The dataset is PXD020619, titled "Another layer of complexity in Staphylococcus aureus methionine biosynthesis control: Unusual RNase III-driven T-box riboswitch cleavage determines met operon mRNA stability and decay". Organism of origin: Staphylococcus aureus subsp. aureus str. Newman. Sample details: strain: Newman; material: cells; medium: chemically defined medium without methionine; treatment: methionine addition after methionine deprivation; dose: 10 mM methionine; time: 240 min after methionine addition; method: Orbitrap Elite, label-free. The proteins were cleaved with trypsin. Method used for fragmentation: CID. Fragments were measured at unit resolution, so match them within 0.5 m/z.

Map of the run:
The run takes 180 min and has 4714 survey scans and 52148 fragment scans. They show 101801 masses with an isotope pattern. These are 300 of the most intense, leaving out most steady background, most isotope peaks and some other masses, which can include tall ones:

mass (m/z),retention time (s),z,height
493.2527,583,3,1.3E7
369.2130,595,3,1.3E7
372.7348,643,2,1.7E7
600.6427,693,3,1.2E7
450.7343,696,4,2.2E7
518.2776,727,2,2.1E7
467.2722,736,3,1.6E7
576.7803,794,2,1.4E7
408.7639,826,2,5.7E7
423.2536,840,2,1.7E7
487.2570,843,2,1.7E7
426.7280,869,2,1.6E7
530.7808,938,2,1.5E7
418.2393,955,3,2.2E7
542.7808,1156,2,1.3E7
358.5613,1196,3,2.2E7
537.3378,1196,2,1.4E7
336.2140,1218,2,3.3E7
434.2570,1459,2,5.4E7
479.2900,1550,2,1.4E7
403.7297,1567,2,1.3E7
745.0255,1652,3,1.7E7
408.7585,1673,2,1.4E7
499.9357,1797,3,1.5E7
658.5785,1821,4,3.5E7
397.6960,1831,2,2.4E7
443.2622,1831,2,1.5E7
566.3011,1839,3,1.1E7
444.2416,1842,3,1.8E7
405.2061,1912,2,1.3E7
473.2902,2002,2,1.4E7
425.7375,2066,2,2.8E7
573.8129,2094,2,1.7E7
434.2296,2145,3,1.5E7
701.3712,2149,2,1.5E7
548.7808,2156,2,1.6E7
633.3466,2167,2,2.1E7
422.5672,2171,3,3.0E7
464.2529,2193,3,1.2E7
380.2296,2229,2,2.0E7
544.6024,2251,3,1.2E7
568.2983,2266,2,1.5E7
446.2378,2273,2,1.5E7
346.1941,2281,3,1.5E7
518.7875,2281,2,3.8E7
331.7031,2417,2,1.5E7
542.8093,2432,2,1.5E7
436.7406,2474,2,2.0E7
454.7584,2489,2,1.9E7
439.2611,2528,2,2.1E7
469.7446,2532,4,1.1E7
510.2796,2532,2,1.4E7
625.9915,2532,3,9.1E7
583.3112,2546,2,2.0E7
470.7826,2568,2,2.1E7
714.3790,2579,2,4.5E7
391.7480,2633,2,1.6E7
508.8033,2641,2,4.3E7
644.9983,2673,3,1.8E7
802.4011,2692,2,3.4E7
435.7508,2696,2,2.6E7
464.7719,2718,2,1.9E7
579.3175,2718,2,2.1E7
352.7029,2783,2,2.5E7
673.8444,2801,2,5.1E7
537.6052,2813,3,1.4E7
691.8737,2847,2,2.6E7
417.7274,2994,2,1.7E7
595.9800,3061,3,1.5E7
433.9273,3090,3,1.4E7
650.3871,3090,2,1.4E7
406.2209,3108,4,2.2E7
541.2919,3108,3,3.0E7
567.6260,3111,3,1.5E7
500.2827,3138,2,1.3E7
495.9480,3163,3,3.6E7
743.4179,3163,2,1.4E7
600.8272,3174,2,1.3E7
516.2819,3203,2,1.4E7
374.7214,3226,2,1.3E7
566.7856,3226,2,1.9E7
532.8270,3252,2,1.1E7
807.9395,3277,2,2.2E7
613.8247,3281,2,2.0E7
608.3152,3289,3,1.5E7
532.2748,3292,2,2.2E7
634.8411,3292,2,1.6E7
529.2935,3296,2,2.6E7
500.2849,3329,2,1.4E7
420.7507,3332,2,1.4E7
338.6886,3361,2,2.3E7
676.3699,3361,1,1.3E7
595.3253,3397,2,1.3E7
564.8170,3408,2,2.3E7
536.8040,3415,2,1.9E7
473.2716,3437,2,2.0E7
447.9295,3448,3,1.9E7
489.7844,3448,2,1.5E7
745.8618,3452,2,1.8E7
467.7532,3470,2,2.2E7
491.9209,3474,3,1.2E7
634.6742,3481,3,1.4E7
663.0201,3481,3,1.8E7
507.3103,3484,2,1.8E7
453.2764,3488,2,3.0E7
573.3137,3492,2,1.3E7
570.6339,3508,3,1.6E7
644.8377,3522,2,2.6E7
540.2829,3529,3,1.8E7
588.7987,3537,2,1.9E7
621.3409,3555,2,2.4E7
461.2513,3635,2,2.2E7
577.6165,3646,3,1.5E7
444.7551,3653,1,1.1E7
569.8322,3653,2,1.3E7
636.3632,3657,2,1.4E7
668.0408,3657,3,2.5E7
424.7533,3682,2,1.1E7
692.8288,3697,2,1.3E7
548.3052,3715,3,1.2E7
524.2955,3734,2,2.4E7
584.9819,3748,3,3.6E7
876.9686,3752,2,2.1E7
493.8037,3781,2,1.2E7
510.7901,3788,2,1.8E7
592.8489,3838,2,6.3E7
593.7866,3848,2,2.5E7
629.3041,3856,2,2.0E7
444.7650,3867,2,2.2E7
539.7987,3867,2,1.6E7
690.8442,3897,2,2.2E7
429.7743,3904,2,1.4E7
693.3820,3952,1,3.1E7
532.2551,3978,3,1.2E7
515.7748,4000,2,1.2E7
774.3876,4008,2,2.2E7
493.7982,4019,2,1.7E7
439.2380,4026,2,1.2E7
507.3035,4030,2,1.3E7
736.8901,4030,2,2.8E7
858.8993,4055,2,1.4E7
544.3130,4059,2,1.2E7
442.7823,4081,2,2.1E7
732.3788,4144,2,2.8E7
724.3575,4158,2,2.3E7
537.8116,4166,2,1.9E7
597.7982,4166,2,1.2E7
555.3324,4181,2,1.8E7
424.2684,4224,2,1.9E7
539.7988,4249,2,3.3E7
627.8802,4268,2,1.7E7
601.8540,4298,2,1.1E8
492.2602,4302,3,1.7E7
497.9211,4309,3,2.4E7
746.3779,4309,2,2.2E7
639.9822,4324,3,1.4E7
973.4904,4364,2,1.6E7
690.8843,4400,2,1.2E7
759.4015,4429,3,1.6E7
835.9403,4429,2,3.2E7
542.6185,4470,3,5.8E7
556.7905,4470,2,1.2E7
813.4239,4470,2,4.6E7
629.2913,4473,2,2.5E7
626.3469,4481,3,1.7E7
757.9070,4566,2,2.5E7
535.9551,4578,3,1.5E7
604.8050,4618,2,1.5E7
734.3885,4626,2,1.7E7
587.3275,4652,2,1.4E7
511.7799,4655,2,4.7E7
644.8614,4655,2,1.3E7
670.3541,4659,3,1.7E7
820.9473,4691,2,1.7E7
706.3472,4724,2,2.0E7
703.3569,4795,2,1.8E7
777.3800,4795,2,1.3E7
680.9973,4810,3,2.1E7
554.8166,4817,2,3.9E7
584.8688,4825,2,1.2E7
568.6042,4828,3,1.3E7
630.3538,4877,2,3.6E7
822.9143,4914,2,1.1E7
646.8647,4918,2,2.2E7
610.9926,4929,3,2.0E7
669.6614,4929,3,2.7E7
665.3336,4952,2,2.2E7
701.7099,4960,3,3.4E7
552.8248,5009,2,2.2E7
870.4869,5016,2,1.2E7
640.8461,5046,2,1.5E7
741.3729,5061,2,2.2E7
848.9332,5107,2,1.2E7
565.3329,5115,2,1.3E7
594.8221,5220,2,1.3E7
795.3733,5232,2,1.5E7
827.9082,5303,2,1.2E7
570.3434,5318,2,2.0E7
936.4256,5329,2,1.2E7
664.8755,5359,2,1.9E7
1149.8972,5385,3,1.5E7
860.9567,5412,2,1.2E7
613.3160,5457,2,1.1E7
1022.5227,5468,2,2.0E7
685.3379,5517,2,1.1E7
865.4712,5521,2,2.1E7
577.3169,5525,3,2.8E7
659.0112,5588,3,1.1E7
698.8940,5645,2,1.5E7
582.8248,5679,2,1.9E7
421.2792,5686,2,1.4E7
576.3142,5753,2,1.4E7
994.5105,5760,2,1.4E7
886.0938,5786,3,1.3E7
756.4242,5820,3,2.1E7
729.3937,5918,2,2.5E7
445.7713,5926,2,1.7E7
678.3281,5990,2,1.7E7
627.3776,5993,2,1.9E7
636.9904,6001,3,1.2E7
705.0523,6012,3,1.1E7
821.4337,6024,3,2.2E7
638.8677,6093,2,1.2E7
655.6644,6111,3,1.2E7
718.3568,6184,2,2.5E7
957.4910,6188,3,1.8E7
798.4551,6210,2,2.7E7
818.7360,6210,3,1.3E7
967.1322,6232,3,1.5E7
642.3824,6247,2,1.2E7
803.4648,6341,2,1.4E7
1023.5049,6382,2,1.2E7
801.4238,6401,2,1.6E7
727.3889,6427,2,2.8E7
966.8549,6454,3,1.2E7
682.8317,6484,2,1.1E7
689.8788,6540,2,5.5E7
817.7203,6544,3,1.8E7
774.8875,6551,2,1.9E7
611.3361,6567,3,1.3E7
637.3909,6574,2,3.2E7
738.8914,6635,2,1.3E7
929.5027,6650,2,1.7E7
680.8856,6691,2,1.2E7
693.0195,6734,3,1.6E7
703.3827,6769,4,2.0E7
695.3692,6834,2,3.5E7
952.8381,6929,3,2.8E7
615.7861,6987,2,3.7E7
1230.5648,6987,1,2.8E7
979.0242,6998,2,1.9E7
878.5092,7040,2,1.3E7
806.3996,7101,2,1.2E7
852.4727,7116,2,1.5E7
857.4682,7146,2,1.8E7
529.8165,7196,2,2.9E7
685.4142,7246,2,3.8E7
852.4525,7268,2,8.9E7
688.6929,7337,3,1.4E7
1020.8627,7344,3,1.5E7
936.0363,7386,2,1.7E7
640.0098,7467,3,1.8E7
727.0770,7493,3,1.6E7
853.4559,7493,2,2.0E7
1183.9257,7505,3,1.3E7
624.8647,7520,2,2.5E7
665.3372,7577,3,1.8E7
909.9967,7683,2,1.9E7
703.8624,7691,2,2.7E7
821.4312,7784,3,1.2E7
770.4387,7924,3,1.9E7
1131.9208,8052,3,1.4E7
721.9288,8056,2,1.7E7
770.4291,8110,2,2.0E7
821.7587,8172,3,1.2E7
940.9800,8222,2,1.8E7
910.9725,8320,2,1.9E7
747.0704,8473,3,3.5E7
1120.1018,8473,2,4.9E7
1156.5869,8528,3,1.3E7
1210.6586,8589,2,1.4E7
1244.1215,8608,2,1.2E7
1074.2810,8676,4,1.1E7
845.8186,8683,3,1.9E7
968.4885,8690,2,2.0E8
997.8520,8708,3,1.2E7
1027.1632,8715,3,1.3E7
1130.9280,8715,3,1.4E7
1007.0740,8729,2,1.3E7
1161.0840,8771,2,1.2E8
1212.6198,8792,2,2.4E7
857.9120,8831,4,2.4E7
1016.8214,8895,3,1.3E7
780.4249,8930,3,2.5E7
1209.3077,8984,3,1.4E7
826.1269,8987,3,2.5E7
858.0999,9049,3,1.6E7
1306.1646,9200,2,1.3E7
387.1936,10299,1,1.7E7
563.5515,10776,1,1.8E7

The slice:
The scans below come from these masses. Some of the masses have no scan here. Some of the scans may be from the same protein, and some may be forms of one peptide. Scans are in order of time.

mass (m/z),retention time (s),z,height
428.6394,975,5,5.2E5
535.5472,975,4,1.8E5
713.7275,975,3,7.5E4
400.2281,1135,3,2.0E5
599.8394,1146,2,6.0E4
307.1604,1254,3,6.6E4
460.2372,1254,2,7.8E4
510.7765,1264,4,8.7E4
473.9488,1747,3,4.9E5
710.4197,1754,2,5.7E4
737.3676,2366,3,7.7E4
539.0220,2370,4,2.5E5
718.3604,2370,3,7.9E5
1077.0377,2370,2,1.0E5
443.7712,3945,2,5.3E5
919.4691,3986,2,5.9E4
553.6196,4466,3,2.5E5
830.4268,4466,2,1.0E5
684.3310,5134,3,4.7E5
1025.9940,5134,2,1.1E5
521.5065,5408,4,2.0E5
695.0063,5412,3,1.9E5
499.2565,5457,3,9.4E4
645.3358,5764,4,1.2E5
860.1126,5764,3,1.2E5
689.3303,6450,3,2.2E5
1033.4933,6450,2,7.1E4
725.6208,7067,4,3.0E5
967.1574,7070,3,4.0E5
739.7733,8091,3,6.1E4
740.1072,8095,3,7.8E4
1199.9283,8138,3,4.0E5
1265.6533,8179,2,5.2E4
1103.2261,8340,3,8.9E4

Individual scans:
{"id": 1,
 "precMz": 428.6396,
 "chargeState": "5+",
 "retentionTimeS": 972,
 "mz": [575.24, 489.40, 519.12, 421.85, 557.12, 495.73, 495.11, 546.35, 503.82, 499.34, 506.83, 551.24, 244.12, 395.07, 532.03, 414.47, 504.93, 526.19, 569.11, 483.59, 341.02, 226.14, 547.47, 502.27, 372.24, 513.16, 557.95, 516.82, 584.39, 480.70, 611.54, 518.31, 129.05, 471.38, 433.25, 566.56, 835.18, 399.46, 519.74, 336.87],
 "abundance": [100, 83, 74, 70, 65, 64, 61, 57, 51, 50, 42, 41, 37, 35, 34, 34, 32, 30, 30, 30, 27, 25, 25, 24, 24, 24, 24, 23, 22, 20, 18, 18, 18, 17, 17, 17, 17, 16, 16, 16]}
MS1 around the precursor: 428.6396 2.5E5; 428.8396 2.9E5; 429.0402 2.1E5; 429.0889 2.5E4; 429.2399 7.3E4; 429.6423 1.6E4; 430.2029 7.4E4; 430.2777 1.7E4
What each peak is: a1 or y1-H2O = 129.05; y2-H2O = 226.14; y2 = 244.12; y9^3+ = 336.87; y3 = 372.24; b3 = 433.25; y4 = 471.38; y13^3+ = 489.40; b8^2+ = 516.82; a4 = 518.31; b13^3+ = 519.12; y14^3+ = 532.03; b4 = 546.35; b4 M+1 = 547.47; b9^2+ = 566.56; y11^2+ = 611.54; b14^2+ = 835.18
Sequences that fit:
1. RIYIKDENVHTNANVKPK (99%)

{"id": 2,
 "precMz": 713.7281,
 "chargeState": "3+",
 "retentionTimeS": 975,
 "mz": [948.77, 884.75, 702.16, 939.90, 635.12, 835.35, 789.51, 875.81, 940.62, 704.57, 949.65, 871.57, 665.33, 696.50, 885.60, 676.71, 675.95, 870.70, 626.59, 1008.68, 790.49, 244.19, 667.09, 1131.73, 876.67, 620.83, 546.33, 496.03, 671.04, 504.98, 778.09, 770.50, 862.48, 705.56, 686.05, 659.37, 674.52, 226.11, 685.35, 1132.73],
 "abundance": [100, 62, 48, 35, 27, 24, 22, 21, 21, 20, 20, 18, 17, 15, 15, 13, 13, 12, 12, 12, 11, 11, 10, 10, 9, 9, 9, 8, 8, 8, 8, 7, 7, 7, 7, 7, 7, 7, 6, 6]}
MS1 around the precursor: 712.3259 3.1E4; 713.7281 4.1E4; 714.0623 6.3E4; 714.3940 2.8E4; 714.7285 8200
The same neutral mass as scan 1, in a different charge state and at about the same time. Shared peaks include scan 1's b4, b14^2+ and y2.
What each peak is: y2 = 244.19; y9-H2O^2+ = 496.03; y9^2+ = 504.98; b4 = 546.33; b10^2+ = 635.12; b17^3+ = 665.33; y12-H2O^2+ = 667.09; b5 = 674.52; y12^2+ = 675.95; b11^2+ = 685.35; y7 = 770.50; b13^2+ = 778.09; b6 = 789.51; b6 M+1 = 790.49; b14^2+ = 835.35; y8 = 871.57; b15^2+ = 884.75; b16^2+ = 948.77; y9 = 1008.68; b9 = 1131.73; b9 M+1 = 1132.73
Sequences that fit:
1. RIYIKDENVHTNANVKPK (99%)

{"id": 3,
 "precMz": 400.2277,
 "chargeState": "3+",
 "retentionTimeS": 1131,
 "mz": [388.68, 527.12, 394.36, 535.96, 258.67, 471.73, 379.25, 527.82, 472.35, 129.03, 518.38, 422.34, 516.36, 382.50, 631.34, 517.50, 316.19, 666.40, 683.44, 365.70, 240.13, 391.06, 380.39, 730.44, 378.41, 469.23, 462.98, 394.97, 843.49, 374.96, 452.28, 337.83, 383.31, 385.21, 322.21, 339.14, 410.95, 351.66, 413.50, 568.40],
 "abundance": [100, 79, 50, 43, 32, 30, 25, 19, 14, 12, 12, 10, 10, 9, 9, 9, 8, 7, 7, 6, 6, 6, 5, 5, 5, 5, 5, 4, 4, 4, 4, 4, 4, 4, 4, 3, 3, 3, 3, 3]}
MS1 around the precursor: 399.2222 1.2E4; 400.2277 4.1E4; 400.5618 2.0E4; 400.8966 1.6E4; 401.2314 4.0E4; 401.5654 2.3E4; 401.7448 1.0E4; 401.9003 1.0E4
What each peak is: b2^2+ = 129.03; b2-NH3 = 240.13; y4^2+ = 258.67; y5^2+ = 316.19; y2 = 322.21; b3-NH3 = 339.14; y6^2+ = 365.70; y3 = 379.25; y3 M+1 = 380.39; prec-H2O^3+ = 394.36; b7^2+ = 410.95; y7^2+ = 422.34; b4-NH3 = 452.28; b4 = 469.23; y8^2+ = 471.73; y4 = 516.36; y9^2+ = 535.96; b5 = 568.40; y5 = 631.34; b6-NH3 = 666.40; b6 = 683.44; y6 = 730.44; y7 = 843.49
Sequences that fit:
1. KQVLVDHGFR (99%)

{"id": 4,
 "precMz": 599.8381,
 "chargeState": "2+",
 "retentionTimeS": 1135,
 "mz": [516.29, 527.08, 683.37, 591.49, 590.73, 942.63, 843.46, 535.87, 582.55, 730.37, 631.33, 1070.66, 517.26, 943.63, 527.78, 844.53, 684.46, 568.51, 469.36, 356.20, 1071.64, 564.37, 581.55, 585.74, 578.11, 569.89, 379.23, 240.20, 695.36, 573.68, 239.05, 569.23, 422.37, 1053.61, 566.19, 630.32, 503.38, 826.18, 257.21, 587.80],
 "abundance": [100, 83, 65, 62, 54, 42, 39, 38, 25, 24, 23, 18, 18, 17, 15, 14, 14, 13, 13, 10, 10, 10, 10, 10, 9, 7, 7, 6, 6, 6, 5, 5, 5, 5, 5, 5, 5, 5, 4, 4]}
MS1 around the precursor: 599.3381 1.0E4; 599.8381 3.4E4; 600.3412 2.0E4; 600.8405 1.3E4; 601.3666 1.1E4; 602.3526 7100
Same neutral mass as scan 3, at another charge and at about the same time. The peaks in common include scan 3's b6, y3, y4, y5, y6, y7, y7^2+ and y9^2+.
What each peak is: b2-H2O = 239.05; b2-NH3 = 240.20; b2 = 257.21; b3 = 356.20; y3 = 379.23; y7^2+ = 422.37; b4 = 469.36; y4 = 516.29; y4 M+1 = 517.26; y9^2+ = 535.87; b5 = 568.51; prec-H2O^2+ = 590.73; y5 = 631.33; b6 = 683.37; b6 M+1 = 684.46; y6 = 730.37; y7 = 843.46; y7 M+1 = 844.53; y8 = 942.63; y8 M+1 = 943.63; y9-NH3 = 1053.61; y9 = 1070.66; y9 M+1 = 1071.64
Sequences that fit:
1. KQVLVDHGFR (99%)

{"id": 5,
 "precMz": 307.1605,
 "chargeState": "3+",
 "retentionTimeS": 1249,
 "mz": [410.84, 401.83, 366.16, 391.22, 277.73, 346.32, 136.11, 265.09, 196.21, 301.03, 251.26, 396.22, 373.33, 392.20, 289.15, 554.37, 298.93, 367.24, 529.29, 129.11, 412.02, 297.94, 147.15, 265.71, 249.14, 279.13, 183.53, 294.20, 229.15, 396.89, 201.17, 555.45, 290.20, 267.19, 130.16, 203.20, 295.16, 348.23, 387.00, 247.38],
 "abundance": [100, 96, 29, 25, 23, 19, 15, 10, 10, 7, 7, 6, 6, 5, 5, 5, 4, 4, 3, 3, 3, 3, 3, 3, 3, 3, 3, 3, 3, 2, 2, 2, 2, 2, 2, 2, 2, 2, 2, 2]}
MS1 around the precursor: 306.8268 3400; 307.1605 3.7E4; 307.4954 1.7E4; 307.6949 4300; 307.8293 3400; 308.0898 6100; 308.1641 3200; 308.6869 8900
What each peak is: y1-H2O = 129.11; imm Y = 136.11; y1 = 147.15; y3^2+ = 196.21; a2 = 201.17; b2 = 229.15; b4^2+ = 265.09; y4^2+ = 277.73; y2 = 294.20; y5^2+ = 346.32; b3 = 366.16; b3 M+1 = 367.24; y3 = 391.22; y3 M+1 = 392.20; y6-H2O^2+ = 401.83; y6^2+ = 410.84; b4 = 529.29; y4 = 554.37; y4 M+1 = 555.45
Sequences that fit:
1. VEHYPFK (99%)

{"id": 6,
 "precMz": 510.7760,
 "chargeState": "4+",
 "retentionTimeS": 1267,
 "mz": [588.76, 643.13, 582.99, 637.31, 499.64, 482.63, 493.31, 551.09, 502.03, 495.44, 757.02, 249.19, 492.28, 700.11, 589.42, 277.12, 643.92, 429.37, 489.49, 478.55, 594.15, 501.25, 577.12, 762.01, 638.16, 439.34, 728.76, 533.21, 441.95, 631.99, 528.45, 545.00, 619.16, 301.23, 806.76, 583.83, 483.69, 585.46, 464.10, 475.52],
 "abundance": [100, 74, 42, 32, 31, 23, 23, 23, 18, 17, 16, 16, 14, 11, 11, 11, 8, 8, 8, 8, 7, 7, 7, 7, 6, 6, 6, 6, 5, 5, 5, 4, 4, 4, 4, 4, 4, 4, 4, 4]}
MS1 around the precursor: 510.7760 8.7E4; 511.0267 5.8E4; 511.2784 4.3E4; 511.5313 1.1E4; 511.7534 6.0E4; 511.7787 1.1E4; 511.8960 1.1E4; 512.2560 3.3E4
What each peak is: a2 = 249.19; b2 = 277.12; y3 = 429.37; b4-NH3 = 501.25; y4 = 528.45; y9^2+ = 533.21; y14^3+ = 551.09; y10^2+ = 582.99; y15^3+ = 588.76; y16^3+ = 643.13; b12^2+ = 700.11; b13^2+ = 757.02; y13^2+ = 762.01
Sequences that fit:
1. IYIKDENVHTNANVK[Carbamidomethyl]PK (30%)
2. IYIKDENVHTNANVKPK[Carbamidomethyl] (25%)
3. IYIKDENVH[Carbamidomethyl]TNANVKPK (5%)
4. other (40%)
Same sequence; the site is what is uncertain.

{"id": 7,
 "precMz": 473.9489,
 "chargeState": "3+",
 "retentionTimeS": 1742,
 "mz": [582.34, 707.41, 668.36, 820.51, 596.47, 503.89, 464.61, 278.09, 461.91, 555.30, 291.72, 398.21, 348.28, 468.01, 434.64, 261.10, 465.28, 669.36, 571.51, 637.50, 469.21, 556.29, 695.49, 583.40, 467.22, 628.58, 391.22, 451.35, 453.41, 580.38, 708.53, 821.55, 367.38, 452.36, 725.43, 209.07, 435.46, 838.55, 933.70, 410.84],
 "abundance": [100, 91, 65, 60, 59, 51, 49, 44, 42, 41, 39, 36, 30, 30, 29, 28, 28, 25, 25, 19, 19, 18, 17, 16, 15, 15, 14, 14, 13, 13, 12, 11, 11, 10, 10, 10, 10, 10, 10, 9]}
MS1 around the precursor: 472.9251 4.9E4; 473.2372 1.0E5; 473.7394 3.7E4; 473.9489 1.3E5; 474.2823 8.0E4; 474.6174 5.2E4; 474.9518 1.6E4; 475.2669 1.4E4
What each peak is: y2 = 261.10; y5^2+ = 291.72; y6^2+ = 348.28; y3 = 398.21; b8-H2O^2+ = 410.84; prec-H2O^3+ = 468.01; y4 = 469.21; y9^2+ = 503.89; b11-H2O^2+ = 571.51; b11^2+ = 580.38; y5 = 582.34; y5 M+1 = 583.40; y11^2+ = 596.47; b12-H2O^2+ = 628.58; b12^2+ = 637.50; y6 = 695.49; b7-H2O = 707.41; b7-H2O M+1 = 708.53; b7 = 725.43; b8-H2O = 820.51; b8-H2O M+1 = 821.55; b8 = 838.55
Sequences that fit:
1. EVGKPTLIIAHNK (99%)

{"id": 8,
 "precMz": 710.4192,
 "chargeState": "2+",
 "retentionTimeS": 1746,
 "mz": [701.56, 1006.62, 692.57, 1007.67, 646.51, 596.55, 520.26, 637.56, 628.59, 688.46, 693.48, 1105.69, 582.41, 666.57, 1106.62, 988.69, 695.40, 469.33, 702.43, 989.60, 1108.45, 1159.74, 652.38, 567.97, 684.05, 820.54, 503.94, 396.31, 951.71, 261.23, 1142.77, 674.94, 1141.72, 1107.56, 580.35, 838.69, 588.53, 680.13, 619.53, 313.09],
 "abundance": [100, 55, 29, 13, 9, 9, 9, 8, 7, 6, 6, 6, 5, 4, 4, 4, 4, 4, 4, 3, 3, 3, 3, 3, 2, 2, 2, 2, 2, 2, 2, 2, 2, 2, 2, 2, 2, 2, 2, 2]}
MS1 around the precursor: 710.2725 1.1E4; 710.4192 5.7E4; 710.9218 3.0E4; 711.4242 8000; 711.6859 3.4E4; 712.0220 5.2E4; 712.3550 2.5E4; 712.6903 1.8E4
The same neutral mass as scan 7, at another charge and at about the same time. Shared peaks include that scan's b8, y2, y4, y5, y6, y9^2+ and y11^2+.
What each peak is: y2 = 261.23; b4-H2O = 396.31; y4 = 469.33; y9^2+ = 503.94; y10^2+ = 567.97; y5 = 582.41; y11^2+ = 596.55; y6 = 695.40; prec-H2O^2+ = 701.56; b8-H2O = 820.54; b8 = 838.69; b9 = 951.71; y9-H2O = 988.69; y9 = 1006.62; y9 M+1 = 1007.67; b11-H2O = 1141.72; b11-NH3 = 1142.77; b11 = 1159.74
Sequences that fit:
1. EVGKPTLIIAHNK (99%)

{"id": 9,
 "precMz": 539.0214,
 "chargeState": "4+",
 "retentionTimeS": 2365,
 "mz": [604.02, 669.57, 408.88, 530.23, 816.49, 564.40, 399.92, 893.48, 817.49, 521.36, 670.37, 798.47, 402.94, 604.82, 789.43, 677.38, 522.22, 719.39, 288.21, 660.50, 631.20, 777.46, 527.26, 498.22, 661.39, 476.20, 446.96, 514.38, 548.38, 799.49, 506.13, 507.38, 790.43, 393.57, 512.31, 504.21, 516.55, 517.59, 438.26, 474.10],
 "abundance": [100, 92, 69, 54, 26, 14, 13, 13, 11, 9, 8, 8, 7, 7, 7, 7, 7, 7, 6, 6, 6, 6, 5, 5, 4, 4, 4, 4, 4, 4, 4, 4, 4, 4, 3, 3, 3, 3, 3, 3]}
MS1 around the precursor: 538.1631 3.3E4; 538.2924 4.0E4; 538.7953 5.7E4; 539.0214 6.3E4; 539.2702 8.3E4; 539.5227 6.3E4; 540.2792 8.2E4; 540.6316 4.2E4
What each peak is: y8^2+ = 408.88; y4 = 476.20; b10^2+ = 504.21; b12^2+ = 604.02; b13^2+ = 669.57; y7 = 719.39; y8-H2O = 798.47; y8 = 816.49; y8 M+1 = 817.49
Sequences that fit:
1. ADKSNPSHIGAQMPGSVTEVK (90%)

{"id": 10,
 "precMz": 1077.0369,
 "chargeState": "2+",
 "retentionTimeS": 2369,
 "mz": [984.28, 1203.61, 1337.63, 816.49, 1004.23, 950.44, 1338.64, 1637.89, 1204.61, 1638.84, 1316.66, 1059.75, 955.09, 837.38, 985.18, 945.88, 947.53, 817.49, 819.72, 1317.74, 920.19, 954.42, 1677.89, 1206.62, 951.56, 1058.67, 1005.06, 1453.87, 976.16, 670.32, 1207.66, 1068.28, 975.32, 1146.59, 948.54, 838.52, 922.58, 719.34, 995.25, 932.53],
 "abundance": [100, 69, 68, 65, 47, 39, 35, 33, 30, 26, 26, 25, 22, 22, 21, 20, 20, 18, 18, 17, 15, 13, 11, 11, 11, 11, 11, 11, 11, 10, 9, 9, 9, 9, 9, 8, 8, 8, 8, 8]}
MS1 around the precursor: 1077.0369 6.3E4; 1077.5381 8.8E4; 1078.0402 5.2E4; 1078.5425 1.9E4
What each peak is: y7 = 719.34; y8 = 816.49; y8 M+1 = 817.49; y16^2+ = 819.72; b8 = 837.38; b8 M+1 = 838.52; y18^2+ = 920.19; a9 = 922.58; b9-H2O = 932.53; y9 = 947.53; y9 M+1 = 948.54; b9 = 950.44; b9 M+1 = 951.56; b19^2+ = 954.42; y19^2+ = 984.28; b20-H2O^2+ = 995.25; b20^2+ = 1004.23; prec-H2O^2+ = 1068.28; y11 = 1146.59; y12 = 1203.61; y12 M+1 = 1204.61; b12 = 1206.62; b12 M+1 = 1207.66; y13 = 1316.66; y13 M+1 = 1317.74; b13 = 1337.63; b13 M+1 = 1338.64; y14 = 1453.87; y16 = 1637.89; y16 M+1 = 1638.84; b17 = 1677.89
Sequences that fit:
1. ADKSNPSHIGAQMPGSVTEVK (99%)

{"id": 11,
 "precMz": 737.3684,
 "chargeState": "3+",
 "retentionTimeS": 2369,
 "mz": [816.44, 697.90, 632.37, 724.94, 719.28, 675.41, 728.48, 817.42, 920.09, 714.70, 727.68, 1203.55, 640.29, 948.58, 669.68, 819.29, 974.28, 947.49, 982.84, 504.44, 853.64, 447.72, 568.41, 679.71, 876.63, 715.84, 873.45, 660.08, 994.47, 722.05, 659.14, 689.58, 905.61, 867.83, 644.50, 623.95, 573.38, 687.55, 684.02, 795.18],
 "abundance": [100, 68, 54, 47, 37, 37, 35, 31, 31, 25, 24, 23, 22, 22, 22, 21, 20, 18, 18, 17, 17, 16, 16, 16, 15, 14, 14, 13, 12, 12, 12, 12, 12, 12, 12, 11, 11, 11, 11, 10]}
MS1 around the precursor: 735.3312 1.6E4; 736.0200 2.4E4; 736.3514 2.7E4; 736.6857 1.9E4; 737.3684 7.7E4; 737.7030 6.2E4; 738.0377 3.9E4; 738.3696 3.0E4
What each peak is: b8^2+ = 447.72; b9^2+ = 504.44; b11^2+ = 568.41; b5 = 573.38; b12^2+ = 632.37; y13^2+ = 659.14; b13^2+ = 697.90; y7 = 719.28; y14^2+ = 727.68; y8 = 816.44; y8 M+1 = 817.42; y16^2+ = 819.29; y17^2+ = 876.63; y18^2+ = 920.09; y9 = 947.49; b19^2+ = 982.84; y12 = 1203.55
Sequences that fit:
1. [Carbamidomethyl]-ADKSNPSHIGAQMPGSVTEVK (35%)
2. ADK[Carbamidomethyl]SNPSHIGAQMPGSVTEVK (25%)
3. AD[Carbamidomethyl]KSNPSHIGAQMPGSVTEVK (10%)
4. other (30%)
Same sequence; the site is what is uncertain.

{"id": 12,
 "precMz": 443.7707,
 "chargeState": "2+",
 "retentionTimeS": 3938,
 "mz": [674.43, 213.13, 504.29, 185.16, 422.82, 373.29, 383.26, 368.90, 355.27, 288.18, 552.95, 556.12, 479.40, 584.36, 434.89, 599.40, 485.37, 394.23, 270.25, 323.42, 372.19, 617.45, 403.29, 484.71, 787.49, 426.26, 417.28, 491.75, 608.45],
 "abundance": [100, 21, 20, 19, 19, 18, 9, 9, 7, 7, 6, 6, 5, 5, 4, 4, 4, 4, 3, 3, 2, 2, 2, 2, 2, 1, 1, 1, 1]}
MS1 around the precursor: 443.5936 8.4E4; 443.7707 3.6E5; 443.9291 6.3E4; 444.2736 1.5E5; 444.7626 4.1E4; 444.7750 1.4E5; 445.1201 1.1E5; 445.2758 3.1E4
What each peak is: a2 = 185.16; b2 = 213.13; y2 = 288.18; a4 = 355.27; b4 = 383.26; y7^2+ = 394.23; y3 = 403.29; prec-H2O^2+ = 434.89; y4 = 504.29; y5 = 617.45; y6 = 674.43
Sequences that fit:
1. VIGITDLR (99%)

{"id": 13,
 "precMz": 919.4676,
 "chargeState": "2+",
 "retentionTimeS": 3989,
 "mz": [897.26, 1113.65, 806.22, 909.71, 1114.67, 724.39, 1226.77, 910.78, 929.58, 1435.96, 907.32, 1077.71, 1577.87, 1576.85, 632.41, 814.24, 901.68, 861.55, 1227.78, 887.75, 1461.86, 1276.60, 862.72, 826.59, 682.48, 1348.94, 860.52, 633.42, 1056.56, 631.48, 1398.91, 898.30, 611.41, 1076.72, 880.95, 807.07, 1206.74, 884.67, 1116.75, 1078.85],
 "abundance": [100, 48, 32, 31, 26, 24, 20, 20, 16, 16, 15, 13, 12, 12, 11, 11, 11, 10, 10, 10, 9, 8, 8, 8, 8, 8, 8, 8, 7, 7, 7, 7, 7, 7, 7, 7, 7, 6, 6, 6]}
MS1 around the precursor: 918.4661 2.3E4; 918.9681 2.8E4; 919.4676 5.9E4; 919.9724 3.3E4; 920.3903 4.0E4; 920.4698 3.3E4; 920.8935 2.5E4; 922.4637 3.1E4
What each peak is: y5 = 682.48; y7 = 909.71; b8 = 929.58; b12 = 1398.91; y12 = 1435.96
Sequences that fit:
1. RMDNVVVDINELHQR (90%)

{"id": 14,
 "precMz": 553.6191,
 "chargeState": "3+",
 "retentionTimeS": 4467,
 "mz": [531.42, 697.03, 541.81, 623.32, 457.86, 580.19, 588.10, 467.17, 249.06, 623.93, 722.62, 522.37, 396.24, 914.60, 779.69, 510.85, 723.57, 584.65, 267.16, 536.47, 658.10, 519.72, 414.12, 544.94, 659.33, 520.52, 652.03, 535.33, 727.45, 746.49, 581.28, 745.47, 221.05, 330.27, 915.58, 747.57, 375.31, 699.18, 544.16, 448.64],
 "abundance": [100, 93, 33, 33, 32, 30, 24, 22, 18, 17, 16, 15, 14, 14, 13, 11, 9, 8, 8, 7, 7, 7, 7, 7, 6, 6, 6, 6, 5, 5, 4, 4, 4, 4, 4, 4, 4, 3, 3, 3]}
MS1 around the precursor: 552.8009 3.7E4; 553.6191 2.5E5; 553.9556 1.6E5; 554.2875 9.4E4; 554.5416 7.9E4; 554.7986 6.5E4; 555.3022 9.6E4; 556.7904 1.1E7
What each peak is: b2-H2O = 249.06; b2 = 267.16; y5^2+ = 330.27; y3 = 375.31; b3-H2O = 396.24; b3 = 414.12; y8^2+ = 457.86; b4-H2O = 467.17; y13^3+ = 510.85; y4 = 522.37; y9^2+ = 531.42; b5-H2O = 580.19; b5-H2O M+1 = 581.28; y10^2+ = 588.10; y11^2+ = 623.32; y12^2+ = 697.03; b6-H2O = 727.45; b6 = 745.47; y6 = 746.49; y8 = 914.60; y8 M+1 = 915.58
Sequences that fit:
1. EHFAIFPASHFVTR (99%)

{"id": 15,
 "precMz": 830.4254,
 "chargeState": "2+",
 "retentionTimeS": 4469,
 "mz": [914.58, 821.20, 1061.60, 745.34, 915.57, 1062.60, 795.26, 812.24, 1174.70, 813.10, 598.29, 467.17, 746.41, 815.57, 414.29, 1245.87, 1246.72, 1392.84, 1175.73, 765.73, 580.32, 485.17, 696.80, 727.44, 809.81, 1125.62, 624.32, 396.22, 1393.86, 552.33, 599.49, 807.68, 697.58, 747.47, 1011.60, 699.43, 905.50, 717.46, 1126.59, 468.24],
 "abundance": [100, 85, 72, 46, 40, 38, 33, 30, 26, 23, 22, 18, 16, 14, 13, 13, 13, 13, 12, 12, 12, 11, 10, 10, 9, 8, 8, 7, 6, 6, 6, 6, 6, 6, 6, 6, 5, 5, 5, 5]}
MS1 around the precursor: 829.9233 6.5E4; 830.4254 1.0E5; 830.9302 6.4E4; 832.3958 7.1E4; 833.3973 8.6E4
What each peak is: b3-H2O = 396.22; b3 = 414.29; b4-H2O = 467.17; b4-H2O M+1 = 468.24; b4 = 485.17; b5-H2O = 580.32; b5 = 598.29; b5 M+1 = 599.49; y12^2+ = 696.80; a6 = 717.46; b6-H2O = 727.44; b6 = 745.34; y13^2+ = 765.73; prec-H2O^2+ = 821.20; y8 = 914.58; y8 M+1 = 915.57; y9 = 1061.60; y9 M+1 = 1062.60; y10 = 1174.70; y10 M+1 = 1175.73; y11 = 1245.87; y11 M+1 = 1246.72; y12 = 1392.84; y12 M+1 = 1393.86
Sequences that fit:
1. EHFAIFPASHFVTR via the M+1 peak (99%)

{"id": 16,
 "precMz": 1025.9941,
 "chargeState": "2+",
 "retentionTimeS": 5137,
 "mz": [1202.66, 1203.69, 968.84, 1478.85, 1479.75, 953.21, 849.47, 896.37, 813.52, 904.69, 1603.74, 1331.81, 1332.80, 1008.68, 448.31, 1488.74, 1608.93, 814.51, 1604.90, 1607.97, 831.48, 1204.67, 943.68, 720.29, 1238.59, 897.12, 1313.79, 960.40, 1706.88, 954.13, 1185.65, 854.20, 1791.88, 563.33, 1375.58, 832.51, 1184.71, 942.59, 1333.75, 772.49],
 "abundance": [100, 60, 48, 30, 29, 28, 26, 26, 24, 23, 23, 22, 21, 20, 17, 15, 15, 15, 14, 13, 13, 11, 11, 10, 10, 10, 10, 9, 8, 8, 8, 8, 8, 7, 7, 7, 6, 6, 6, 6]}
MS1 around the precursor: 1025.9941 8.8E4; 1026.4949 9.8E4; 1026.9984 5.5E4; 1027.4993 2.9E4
What each peak is: y4 = 448.31; y5 = 563.33; b6 = 720.29; y7 = 813.52; y7 M+1 = 814.51; b7-H2O = 831.48; b7 = 849.47; y14^2+ = 854.20; y15^2+ = 904.69; y8 = 942.59; b16^2+ = 953.21; y16^2+ = 968.84; y10-H2O = 1184.71; y10-NH3 = 1185.65; y10 = 1202.66; y10 M+1 = 1203.69; b10 = 1238.59; y11 = 1331.81; y11 M+1 = 1332.80; b11 = 1375.58; y12 = 1478.85; y12 M+1 = 1479.75; b12 = 1488.74; b13 = 1603.74; b13 M+1 = 1604.90; y13 = 1607.97; y13 M+1 = 1608.93; y14 = 1706.88; b15 = 1791.88
Sequences that fit:
1. DKTVEFEPYEHIDGMIK (99%)

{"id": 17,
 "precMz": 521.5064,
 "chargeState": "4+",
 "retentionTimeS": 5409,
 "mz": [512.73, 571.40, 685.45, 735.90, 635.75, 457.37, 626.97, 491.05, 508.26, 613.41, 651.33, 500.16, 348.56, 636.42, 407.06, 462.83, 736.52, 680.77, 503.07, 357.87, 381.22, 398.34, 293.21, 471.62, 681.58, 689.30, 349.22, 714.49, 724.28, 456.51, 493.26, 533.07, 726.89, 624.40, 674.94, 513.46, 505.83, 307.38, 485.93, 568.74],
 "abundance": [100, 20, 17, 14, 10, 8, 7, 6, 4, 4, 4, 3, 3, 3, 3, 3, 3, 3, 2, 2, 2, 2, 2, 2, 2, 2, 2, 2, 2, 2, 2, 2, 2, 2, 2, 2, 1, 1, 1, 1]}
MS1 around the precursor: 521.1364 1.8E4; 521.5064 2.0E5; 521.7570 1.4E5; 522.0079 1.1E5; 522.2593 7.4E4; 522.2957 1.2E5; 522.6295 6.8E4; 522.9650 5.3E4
What each peak is: b6^2+ = 357.87; y10^3+ = 457.37; b4 = 500.16; y8^2+ = 571.40; b5 = 613.41; y9^2+ = 635.75; y10^2+ = 685.45; y11^2+ = 735.90
Sequences that fit:
1. QHSFLTVEPYWTYHFK (90%)

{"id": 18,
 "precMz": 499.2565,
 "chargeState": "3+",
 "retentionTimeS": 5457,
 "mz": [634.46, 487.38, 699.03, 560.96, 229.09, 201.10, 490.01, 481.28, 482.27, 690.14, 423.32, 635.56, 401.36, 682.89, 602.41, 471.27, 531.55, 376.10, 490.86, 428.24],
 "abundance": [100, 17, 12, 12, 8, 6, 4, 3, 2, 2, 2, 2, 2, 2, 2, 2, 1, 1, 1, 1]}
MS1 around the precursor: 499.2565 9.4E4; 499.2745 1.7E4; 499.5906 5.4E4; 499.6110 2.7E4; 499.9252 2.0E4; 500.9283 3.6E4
What each peak is: a2 = 201.10; b2 = 229.09; y8^2+ = 487.38; y9^2+ = 560.96; y10^2+ = 634.46; y11^2+ = 699.03
Sequences that fit:
1. VEFFGDEIDRIR (90%)

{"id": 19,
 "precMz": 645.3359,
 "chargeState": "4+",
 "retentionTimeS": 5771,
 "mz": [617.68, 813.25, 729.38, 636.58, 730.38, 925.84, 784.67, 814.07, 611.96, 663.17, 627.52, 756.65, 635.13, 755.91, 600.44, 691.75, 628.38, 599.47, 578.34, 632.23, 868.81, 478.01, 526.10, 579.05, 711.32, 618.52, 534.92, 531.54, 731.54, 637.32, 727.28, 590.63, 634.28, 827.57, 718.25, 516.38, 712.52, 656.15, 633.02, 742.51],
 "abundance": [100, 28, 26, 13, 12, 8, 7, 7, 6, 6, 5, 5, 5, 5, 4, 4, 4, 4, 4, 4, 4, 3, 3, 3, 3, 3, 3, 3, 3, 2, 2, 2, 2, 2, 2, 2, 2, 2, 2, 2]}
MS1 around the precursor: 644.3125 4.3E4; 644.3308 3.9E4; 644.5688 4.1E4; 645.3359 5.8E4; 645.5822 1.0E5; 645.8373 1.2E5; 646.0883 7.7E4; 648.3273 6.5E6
What each peak is: y17^3+ = 617.68; b6 = 729.38; b6 M+1 = 730.38; y15^2+ = 813.25
Sequences that fit:
1. IHSDFEPQGDQPQAIKEIVEGIK (85%)
2. other (15%)

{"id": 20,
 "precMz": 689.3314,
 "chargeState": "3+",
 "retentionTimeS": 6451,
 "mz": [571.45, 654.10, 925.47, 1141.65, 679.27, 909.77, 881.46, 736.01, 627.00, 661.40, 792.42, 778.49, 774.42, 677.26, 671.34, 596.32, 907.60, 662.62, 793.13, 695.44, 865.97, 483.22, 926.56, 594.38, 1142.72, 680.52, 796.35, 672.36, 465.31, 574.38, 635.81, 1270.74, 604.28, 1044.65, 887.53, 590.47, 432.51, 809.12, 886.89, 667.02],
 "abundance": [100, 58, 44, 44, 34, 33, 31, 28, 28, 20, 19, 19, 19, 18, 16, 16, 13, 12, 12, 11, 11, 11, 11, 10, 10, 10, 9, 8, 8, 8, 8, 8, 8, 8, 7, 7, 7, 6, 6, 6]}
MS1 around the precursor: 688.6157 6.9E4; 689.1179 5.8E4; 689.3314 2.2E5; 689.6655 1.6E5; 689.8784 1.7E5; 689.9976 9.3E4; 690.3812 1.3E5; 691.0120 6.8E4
Against scan 17, this peptide measures about 17.02 Da lighter. Shared peaks include that scan's y8^2+, y9^2+ and y11^2+. Moved by the same mass: scan 17's b4 to 483.22, b5 to 596.32.
What each peak is: b4-H2O = 465.31; b4 = 483.22; y8^2+ = 571.45; y4 = 594.38; b5 = 596.32; y9-H2O^2+ = 627.00; y9^2+ = 635.81; b6-H2O = 679.27; y5 = 695.44; y11^2+ = 736.01; b7-H2O = 778.49; y12^2+ = 792.42; b7 = 796.35; y13^2+ = 865.97; y6 = 881.46; b14^2+ = 886.89; y14^2+ = 909.77; b8 = 925.47; b8 M+1 = 926.56; y7 = 1044.65; y8 = 1141.65; y8 M+1 = 1142.72; y9 = 1270.74
Sequences that fit:
1. [Gln->pyro-Glu]-QHSFLTVEPYWTYHFK (99%)

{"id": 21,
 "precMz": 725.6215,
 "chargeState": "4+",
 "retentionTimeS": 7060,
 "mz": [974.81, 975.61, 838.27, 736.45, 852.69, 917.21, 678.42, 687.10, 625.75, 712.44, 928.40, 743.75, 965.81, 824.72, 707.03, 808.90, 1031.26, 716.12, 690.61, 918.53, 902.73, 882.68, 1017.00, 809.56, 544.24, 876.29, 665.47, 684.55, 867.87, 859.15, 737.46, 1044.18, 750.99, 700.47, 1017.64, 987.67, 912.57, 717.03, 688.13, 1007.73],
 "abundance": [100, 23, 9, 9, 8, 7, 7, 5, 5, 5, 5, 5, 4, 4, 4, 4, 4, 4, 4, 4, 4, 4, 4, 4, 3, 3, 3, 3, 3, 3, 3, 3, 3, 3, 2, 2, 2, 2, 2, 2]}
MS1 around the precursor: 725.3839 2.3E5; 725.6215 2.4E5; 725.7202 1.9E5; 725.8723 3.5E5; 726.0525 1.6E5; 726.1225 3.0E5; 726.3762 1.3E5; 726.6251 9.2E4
What each peak is: y5 = 665.47; y6 = 736.45; y6 M+1 = 737.46; b23^3+ = 838.27
Sequences that fit:
1. HVLVIFPHPDDETFSSAGTLANYIQK (90%)

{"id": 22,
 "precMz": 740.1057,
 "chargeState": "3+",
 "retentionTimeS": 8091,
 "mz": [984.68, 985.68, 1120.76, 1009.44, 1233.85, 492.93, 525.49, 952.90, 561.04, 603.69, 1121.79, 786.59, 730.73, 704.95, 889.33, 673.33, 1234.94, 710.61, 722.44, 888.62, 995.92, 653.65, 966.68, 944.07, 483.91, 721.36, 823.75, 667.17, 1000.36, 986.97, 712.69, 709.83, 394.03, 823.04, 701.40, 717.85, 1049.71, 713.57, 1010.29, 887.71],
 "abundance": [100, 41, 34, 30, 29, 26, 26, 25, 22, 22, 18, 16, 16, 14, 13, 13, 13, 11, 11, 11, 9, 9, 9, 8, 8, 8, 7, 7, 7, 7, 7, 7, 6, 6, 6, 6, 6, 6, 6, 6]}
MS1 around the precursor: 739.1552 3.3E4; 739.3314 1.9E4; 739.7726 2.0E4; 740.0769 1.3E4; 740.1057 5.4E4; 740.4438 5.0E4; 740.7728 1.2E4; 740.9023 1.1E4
What each peak is: y7^2+ = 394.03; y9^2+ = 492.93; b9^2+ = 525.49; b10^2+ = 561.04; y12^2+ = 653.65; y18^3+ = 673.33; y13^2+ = 709.83; y7 = 786.59; y15^2+ = 823.04; y8 = 887.71; y16^2+ = 888.62; y17^2+ = 952.90; y9-H2O = 966.68; y9 = 984.68; y9 M+1 = 985.68; y18-H2O^2+ = 1000.36; y18^2+ = 1009.44; b9 = 1049.71; b10 = 1120.76; b10 M+1 = 1121.79; b11 = 1233.85; b11 M+1 = 1234.94
Sequences that fit:
1. SLLQMLLLHAIPTPVISDKK via the M+1 peak (98%)

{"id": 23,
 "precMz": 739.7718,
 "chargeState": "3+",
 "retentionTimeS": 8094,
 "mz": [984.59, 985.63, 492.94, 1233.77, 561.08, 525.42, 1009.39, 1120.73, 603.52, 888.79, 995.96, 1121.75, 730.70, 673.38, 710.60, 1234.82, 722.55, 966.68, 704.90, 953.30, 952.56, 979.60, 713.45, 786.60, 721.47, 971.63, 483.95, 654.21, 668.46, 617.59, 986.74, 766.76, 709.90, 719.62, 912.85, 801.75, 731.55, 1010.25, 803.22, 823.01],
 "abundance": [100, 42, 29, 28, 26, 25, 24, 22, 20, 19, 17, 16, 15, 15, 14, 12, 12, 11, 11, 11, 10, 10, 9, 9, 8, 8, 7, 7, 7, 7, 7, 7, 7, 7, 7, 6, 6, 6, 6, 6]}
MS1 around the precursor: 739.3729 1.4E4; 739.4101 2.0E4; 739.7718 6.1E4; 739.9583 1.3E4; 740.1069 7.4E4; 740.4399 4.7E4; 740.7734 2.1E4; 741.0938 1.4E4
What each peak is: y9^2+ = 492.94; b9^2+ = 525.42; b10^2+ = 561.08; b11^2+ = 617.59; b6-H2O = 668.46; y18^3+ = 673.38; y13^2+ = 709.90; y14^2+ = 766.76; y7 = 786.60; y15^2+ = 823.01; y16^2+ = 888.79; b8 = 912.85; y17^2+ = 952.56; y9-H2O = 966.68; y9 = 984.59; y9 M+1 = 985.63; y18^2+ = 1009.39; b10 = 1120.73; b10 M+1 = 1121.75; b11 = 1233.77; b11 M+1 = 1234.82
Sequences that fit:
1. SLLQMLLLHAIPTPVISDKK (99%)

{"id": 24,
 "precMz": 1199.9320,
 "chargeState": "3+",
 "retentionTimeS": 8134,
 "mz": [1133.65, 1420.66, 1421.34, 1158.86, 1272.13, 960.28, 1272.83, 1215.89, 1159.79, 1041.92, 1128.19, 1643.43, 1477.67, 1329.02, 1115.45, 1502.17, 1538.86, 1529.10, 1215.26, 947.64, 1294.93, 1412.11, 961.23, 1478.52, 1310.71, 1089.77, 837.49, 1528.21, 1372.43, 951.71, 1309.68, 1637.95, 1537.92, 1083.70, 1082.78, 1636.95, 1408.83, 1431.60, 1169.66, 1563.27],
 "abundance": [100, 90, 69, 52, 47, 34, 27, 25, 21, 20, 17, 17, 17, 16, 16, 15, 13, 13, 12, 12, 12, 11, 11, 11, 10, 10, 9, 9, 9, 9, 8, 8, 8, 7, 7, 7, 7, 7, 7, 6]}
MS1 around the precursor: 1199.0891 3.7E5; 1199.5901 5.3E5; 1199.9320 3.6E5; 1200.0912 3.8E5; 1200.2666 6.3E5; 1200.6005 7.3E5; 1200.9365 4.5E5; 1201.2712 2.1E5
What each peak is: y18^2+ = 960.28; y10 = 1082.78; y20^2+ = 1115.45; y31^3+ = 1133.65; y21^2+ = 1158.86; b11 = 1169.66; y22^2+ = 1215.26; y23^2+ = 1272.13; y26^2+ = 1420.66; y13 = 1431.60; b27^2+ or y27^2+ = 1477.67; y28^2+ = 1528.21
Sequences that fit:
1. SLIDDTNPSLIISFYPGYAVHPDHEATADAVIR (90%)

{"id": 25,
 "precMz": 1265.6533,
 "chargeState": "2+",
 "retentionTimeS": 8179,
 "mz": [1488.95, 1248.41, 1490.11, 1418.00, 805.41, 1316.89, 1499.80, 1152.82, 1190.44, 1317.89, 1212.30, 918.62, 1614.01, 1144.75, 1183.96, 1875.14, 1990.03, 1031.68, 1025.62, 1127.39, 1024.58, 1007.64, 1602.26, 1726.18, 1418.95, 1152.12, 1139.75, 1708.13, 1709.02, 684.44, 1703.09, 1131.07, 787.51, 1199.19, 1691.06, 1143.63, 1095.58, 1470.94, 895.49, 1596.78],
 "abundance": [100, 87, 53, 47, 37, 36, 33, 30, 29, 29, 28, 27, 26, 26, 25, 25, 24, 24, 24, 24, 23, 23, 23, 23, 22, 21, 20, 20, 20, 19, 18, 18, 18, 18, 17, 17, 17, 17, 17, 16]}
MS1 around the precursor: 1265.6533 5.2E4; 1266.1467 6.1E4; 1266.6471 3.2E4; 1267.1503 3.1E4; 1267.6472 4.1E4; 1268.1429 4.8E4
What each peak is: y7-H2O = 787.51; y7 = 805.41; y8 = 918.62; b10-H2O = 1024.58; b10-NH3 = 1025.62; y9 = 1031.68; b11-H2O = 1095.58; y10 = 1144.75; y22^2+ = 1152.12; y12 = 1316.89; y12 M+1 = 1317.89; y13 = 1418.00; y13 M+1 = 1418.95; y14-H2O = 1470.94; y14 = 1488.95; y14 M+1 = 1490.11; b15 = 1499.80; y16 = 1703.09; b17-H2O = 1708.13; b17 = 1726.18; y18 = 1875.14
Sequences that fit:
1. QVTVNNGDTIATGDLLIEIEKATD (99%)

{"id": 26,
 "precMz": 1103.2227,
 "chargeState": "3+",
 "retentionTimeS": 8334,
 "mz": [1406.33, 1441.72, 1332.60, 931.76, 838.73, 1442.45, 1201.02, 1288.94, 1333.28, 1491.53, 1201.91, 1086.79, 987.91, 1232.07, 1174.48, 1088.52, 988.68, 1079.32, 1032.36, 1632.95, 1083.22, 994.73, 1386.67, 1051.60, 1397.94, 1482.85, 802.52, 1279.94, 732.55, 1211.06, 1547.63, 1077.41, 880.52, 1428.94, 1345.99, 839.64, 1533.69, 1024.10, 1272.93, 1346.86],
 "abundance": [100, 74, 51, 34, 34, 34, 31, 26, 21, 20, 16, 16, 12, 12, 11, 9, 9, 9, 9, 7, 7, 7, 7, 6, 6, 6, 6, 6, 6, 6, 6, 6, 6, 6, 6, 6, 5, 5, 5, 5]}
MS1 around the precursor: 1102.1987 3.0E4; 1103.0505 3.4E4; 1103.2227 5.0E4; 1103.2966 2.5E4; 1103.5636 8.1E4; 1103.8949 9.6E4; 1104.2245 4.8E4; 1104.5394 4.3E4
What each peak is: y14^2+ = 838.73; y7 = 880.52; y16^2+ = 931.76; y17^2+ = 987.91; b10 = 1032.36; y19-H2O^2+ or y19-NH3^2+ = 1079.32; y19^2+ = 1088.52; y21^2+ = 1174.48; y22^2+ = 1232.07; y23^2+ = 1288.94; y24^2+ = 1332.60
Sequences that fit:
1. LTLVAFSNDATEALGEPDIQNDITDFKELK (90%)

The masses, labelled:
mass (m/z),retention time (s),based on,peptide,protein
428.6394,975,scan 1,RIYIKDENVHTNANVKPK,pycA
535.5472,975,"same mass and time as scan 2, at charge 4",RIYIKDENVHTNANVKPK,pycA
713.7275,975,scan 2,RIYIKDENVHTNANVKPK,pycA
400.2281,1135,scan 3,KQVLVDHGFR,uvrB
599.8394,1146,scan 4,KQVLVDHGFR,uvrB
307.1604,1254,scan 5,VEHYPFK,uvrB
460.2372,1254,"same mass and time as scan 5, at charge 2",VEHYPFK,uvrB
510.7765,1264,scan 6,IYIKDENVHTNANVK[Carbamidomethyl]PK (only a guess),"pycA, if the peptide is right"
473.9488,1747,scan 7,EVGKPTLIIAHNK,uvrB
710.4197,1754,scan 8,EVGKPTLIIAHNK,uvrB
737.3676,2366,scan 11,[Carbamidomethyl]-ADKSNPSHIGAQMPGSVTEVK (only a guess),"pycA, if the peptide is right"
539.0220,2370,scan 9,ADKSNPSHIGAQMPGSVTEVK,pycA
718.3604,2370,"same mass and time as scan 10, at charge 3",ADKSNPSHIGAQMPGSVTEVK,pycA
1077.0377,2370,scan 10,ADKSNPSHIGAQMPGSVTEVK,pycA
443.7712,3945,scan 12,VIGITDLR,Uncharacterized protein (A0A0H3KEM8)
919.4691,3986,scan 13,RMDNVVVDINELHQR,Uncharacterized protein (A0A0H3K7E8)
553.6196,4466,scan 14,EHFAIFPASHFVTR,uvrB
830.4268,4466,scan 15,EHFAIFPASHFVTR via the M+1 peak,uvrB
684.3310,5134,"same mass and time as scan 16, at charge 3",DKTVEFEPYEHIDGMIK,Uncharacterized protein (A0A0H3KEM8)
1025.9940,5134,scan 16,DKTVEFEPYEHIDGMIK,Uncharacterized protein (A0A0H3KEM8)
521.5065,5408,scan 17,QHSFLTVEPYWTYHFK,Uncharacterized protein (A0A0H3KEM8)
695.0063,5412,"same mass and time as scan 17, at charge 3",QHSFLTVEPYWTYHFK,Uncharacterized protein (A0A0H3KEM8)
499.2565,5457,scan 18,VEFFGDEIDRIR,uvrB
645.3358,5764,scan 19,IHSDFEPQGDQPQAIKEIVEGIK,a variant or close relative of uvrB
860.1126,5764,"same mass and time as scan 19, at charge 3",IHSDFEPQGDQPQAIKEIVEGIK,a variant or close relative of uvrB
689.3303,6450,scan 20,[Gln->pyro-Glu]-QHSFLTVEPYWTYHFK,Uncharacterized protein (A0A0H3KEM8)
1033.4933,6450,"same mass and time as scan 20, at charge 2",[Gln->pyro-Glu]-QHSFLTVEPYWTYHFK,Uncharacterized protein (A0A0H3KEM8)
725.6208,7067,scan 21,HVLVIFPHPDDETFSSAGTLANYIQK,Uncharacterized protein (A0A0H3KEM8)
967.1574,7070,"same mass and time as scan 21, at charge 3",HVLVIFPHPDDETFSSAGTLANYIQK,Uncharacterized protein (A0A0H3KEM8)
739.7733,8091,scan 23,SLLQMLLLHAIPTPVISDKK,Uncharacterized protein (A0A0H3K7E8)
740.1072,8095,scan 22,SLLQMLLLHAIPTPVISDKK via the M+1 peak,Uncharacterized protein (A0A0H3K7E8)
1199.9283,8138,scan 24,SLIDDTNPSLIISFYPGYAVHPDHEATADAVIR,Uncharacterized protein (A0A0H3KEM8)
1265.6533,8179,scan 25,QVTVNNGDTIATGDLLIEIEKATD,pycA
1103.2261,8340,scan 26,LTLVAFSNDATEALGEPDIQNDITDFKELK,Uncharacterized protein (A0A0H3KEM8)

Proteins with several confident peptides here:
- Scans 1, 2, 9, 10 and 25: 3 peptides of Pyruvate carboxylase (pycA, A0A0H3JRU9). These scans cover residues 1054-1092 and 1127-1150 of its 1150 residues. Scans 6 and 11 may belong here too.
- Scans 3, 4, 5, 7, 8, 14, 15, 18 and 19: 6 peptides of UvrABC system protein B (uvrB, P67424) or of its close relatives.
- Scans 12, 16, 17, 20, 21, 24 and 26: 6 peptides of Uncharacterized protein (NWMN_0530, A0A0H3KEM8). These scans cover residues 6-31, 74-81, 87-136, 149-178 and 205-220 of its 221 residues.
- Scans 13, 22 and 23: 2 peptides of Uncharacterized protein (NWMN_0622, A0A0H3K7E8). These scans cover residues 101-120 and 148-162 of its 165 residues.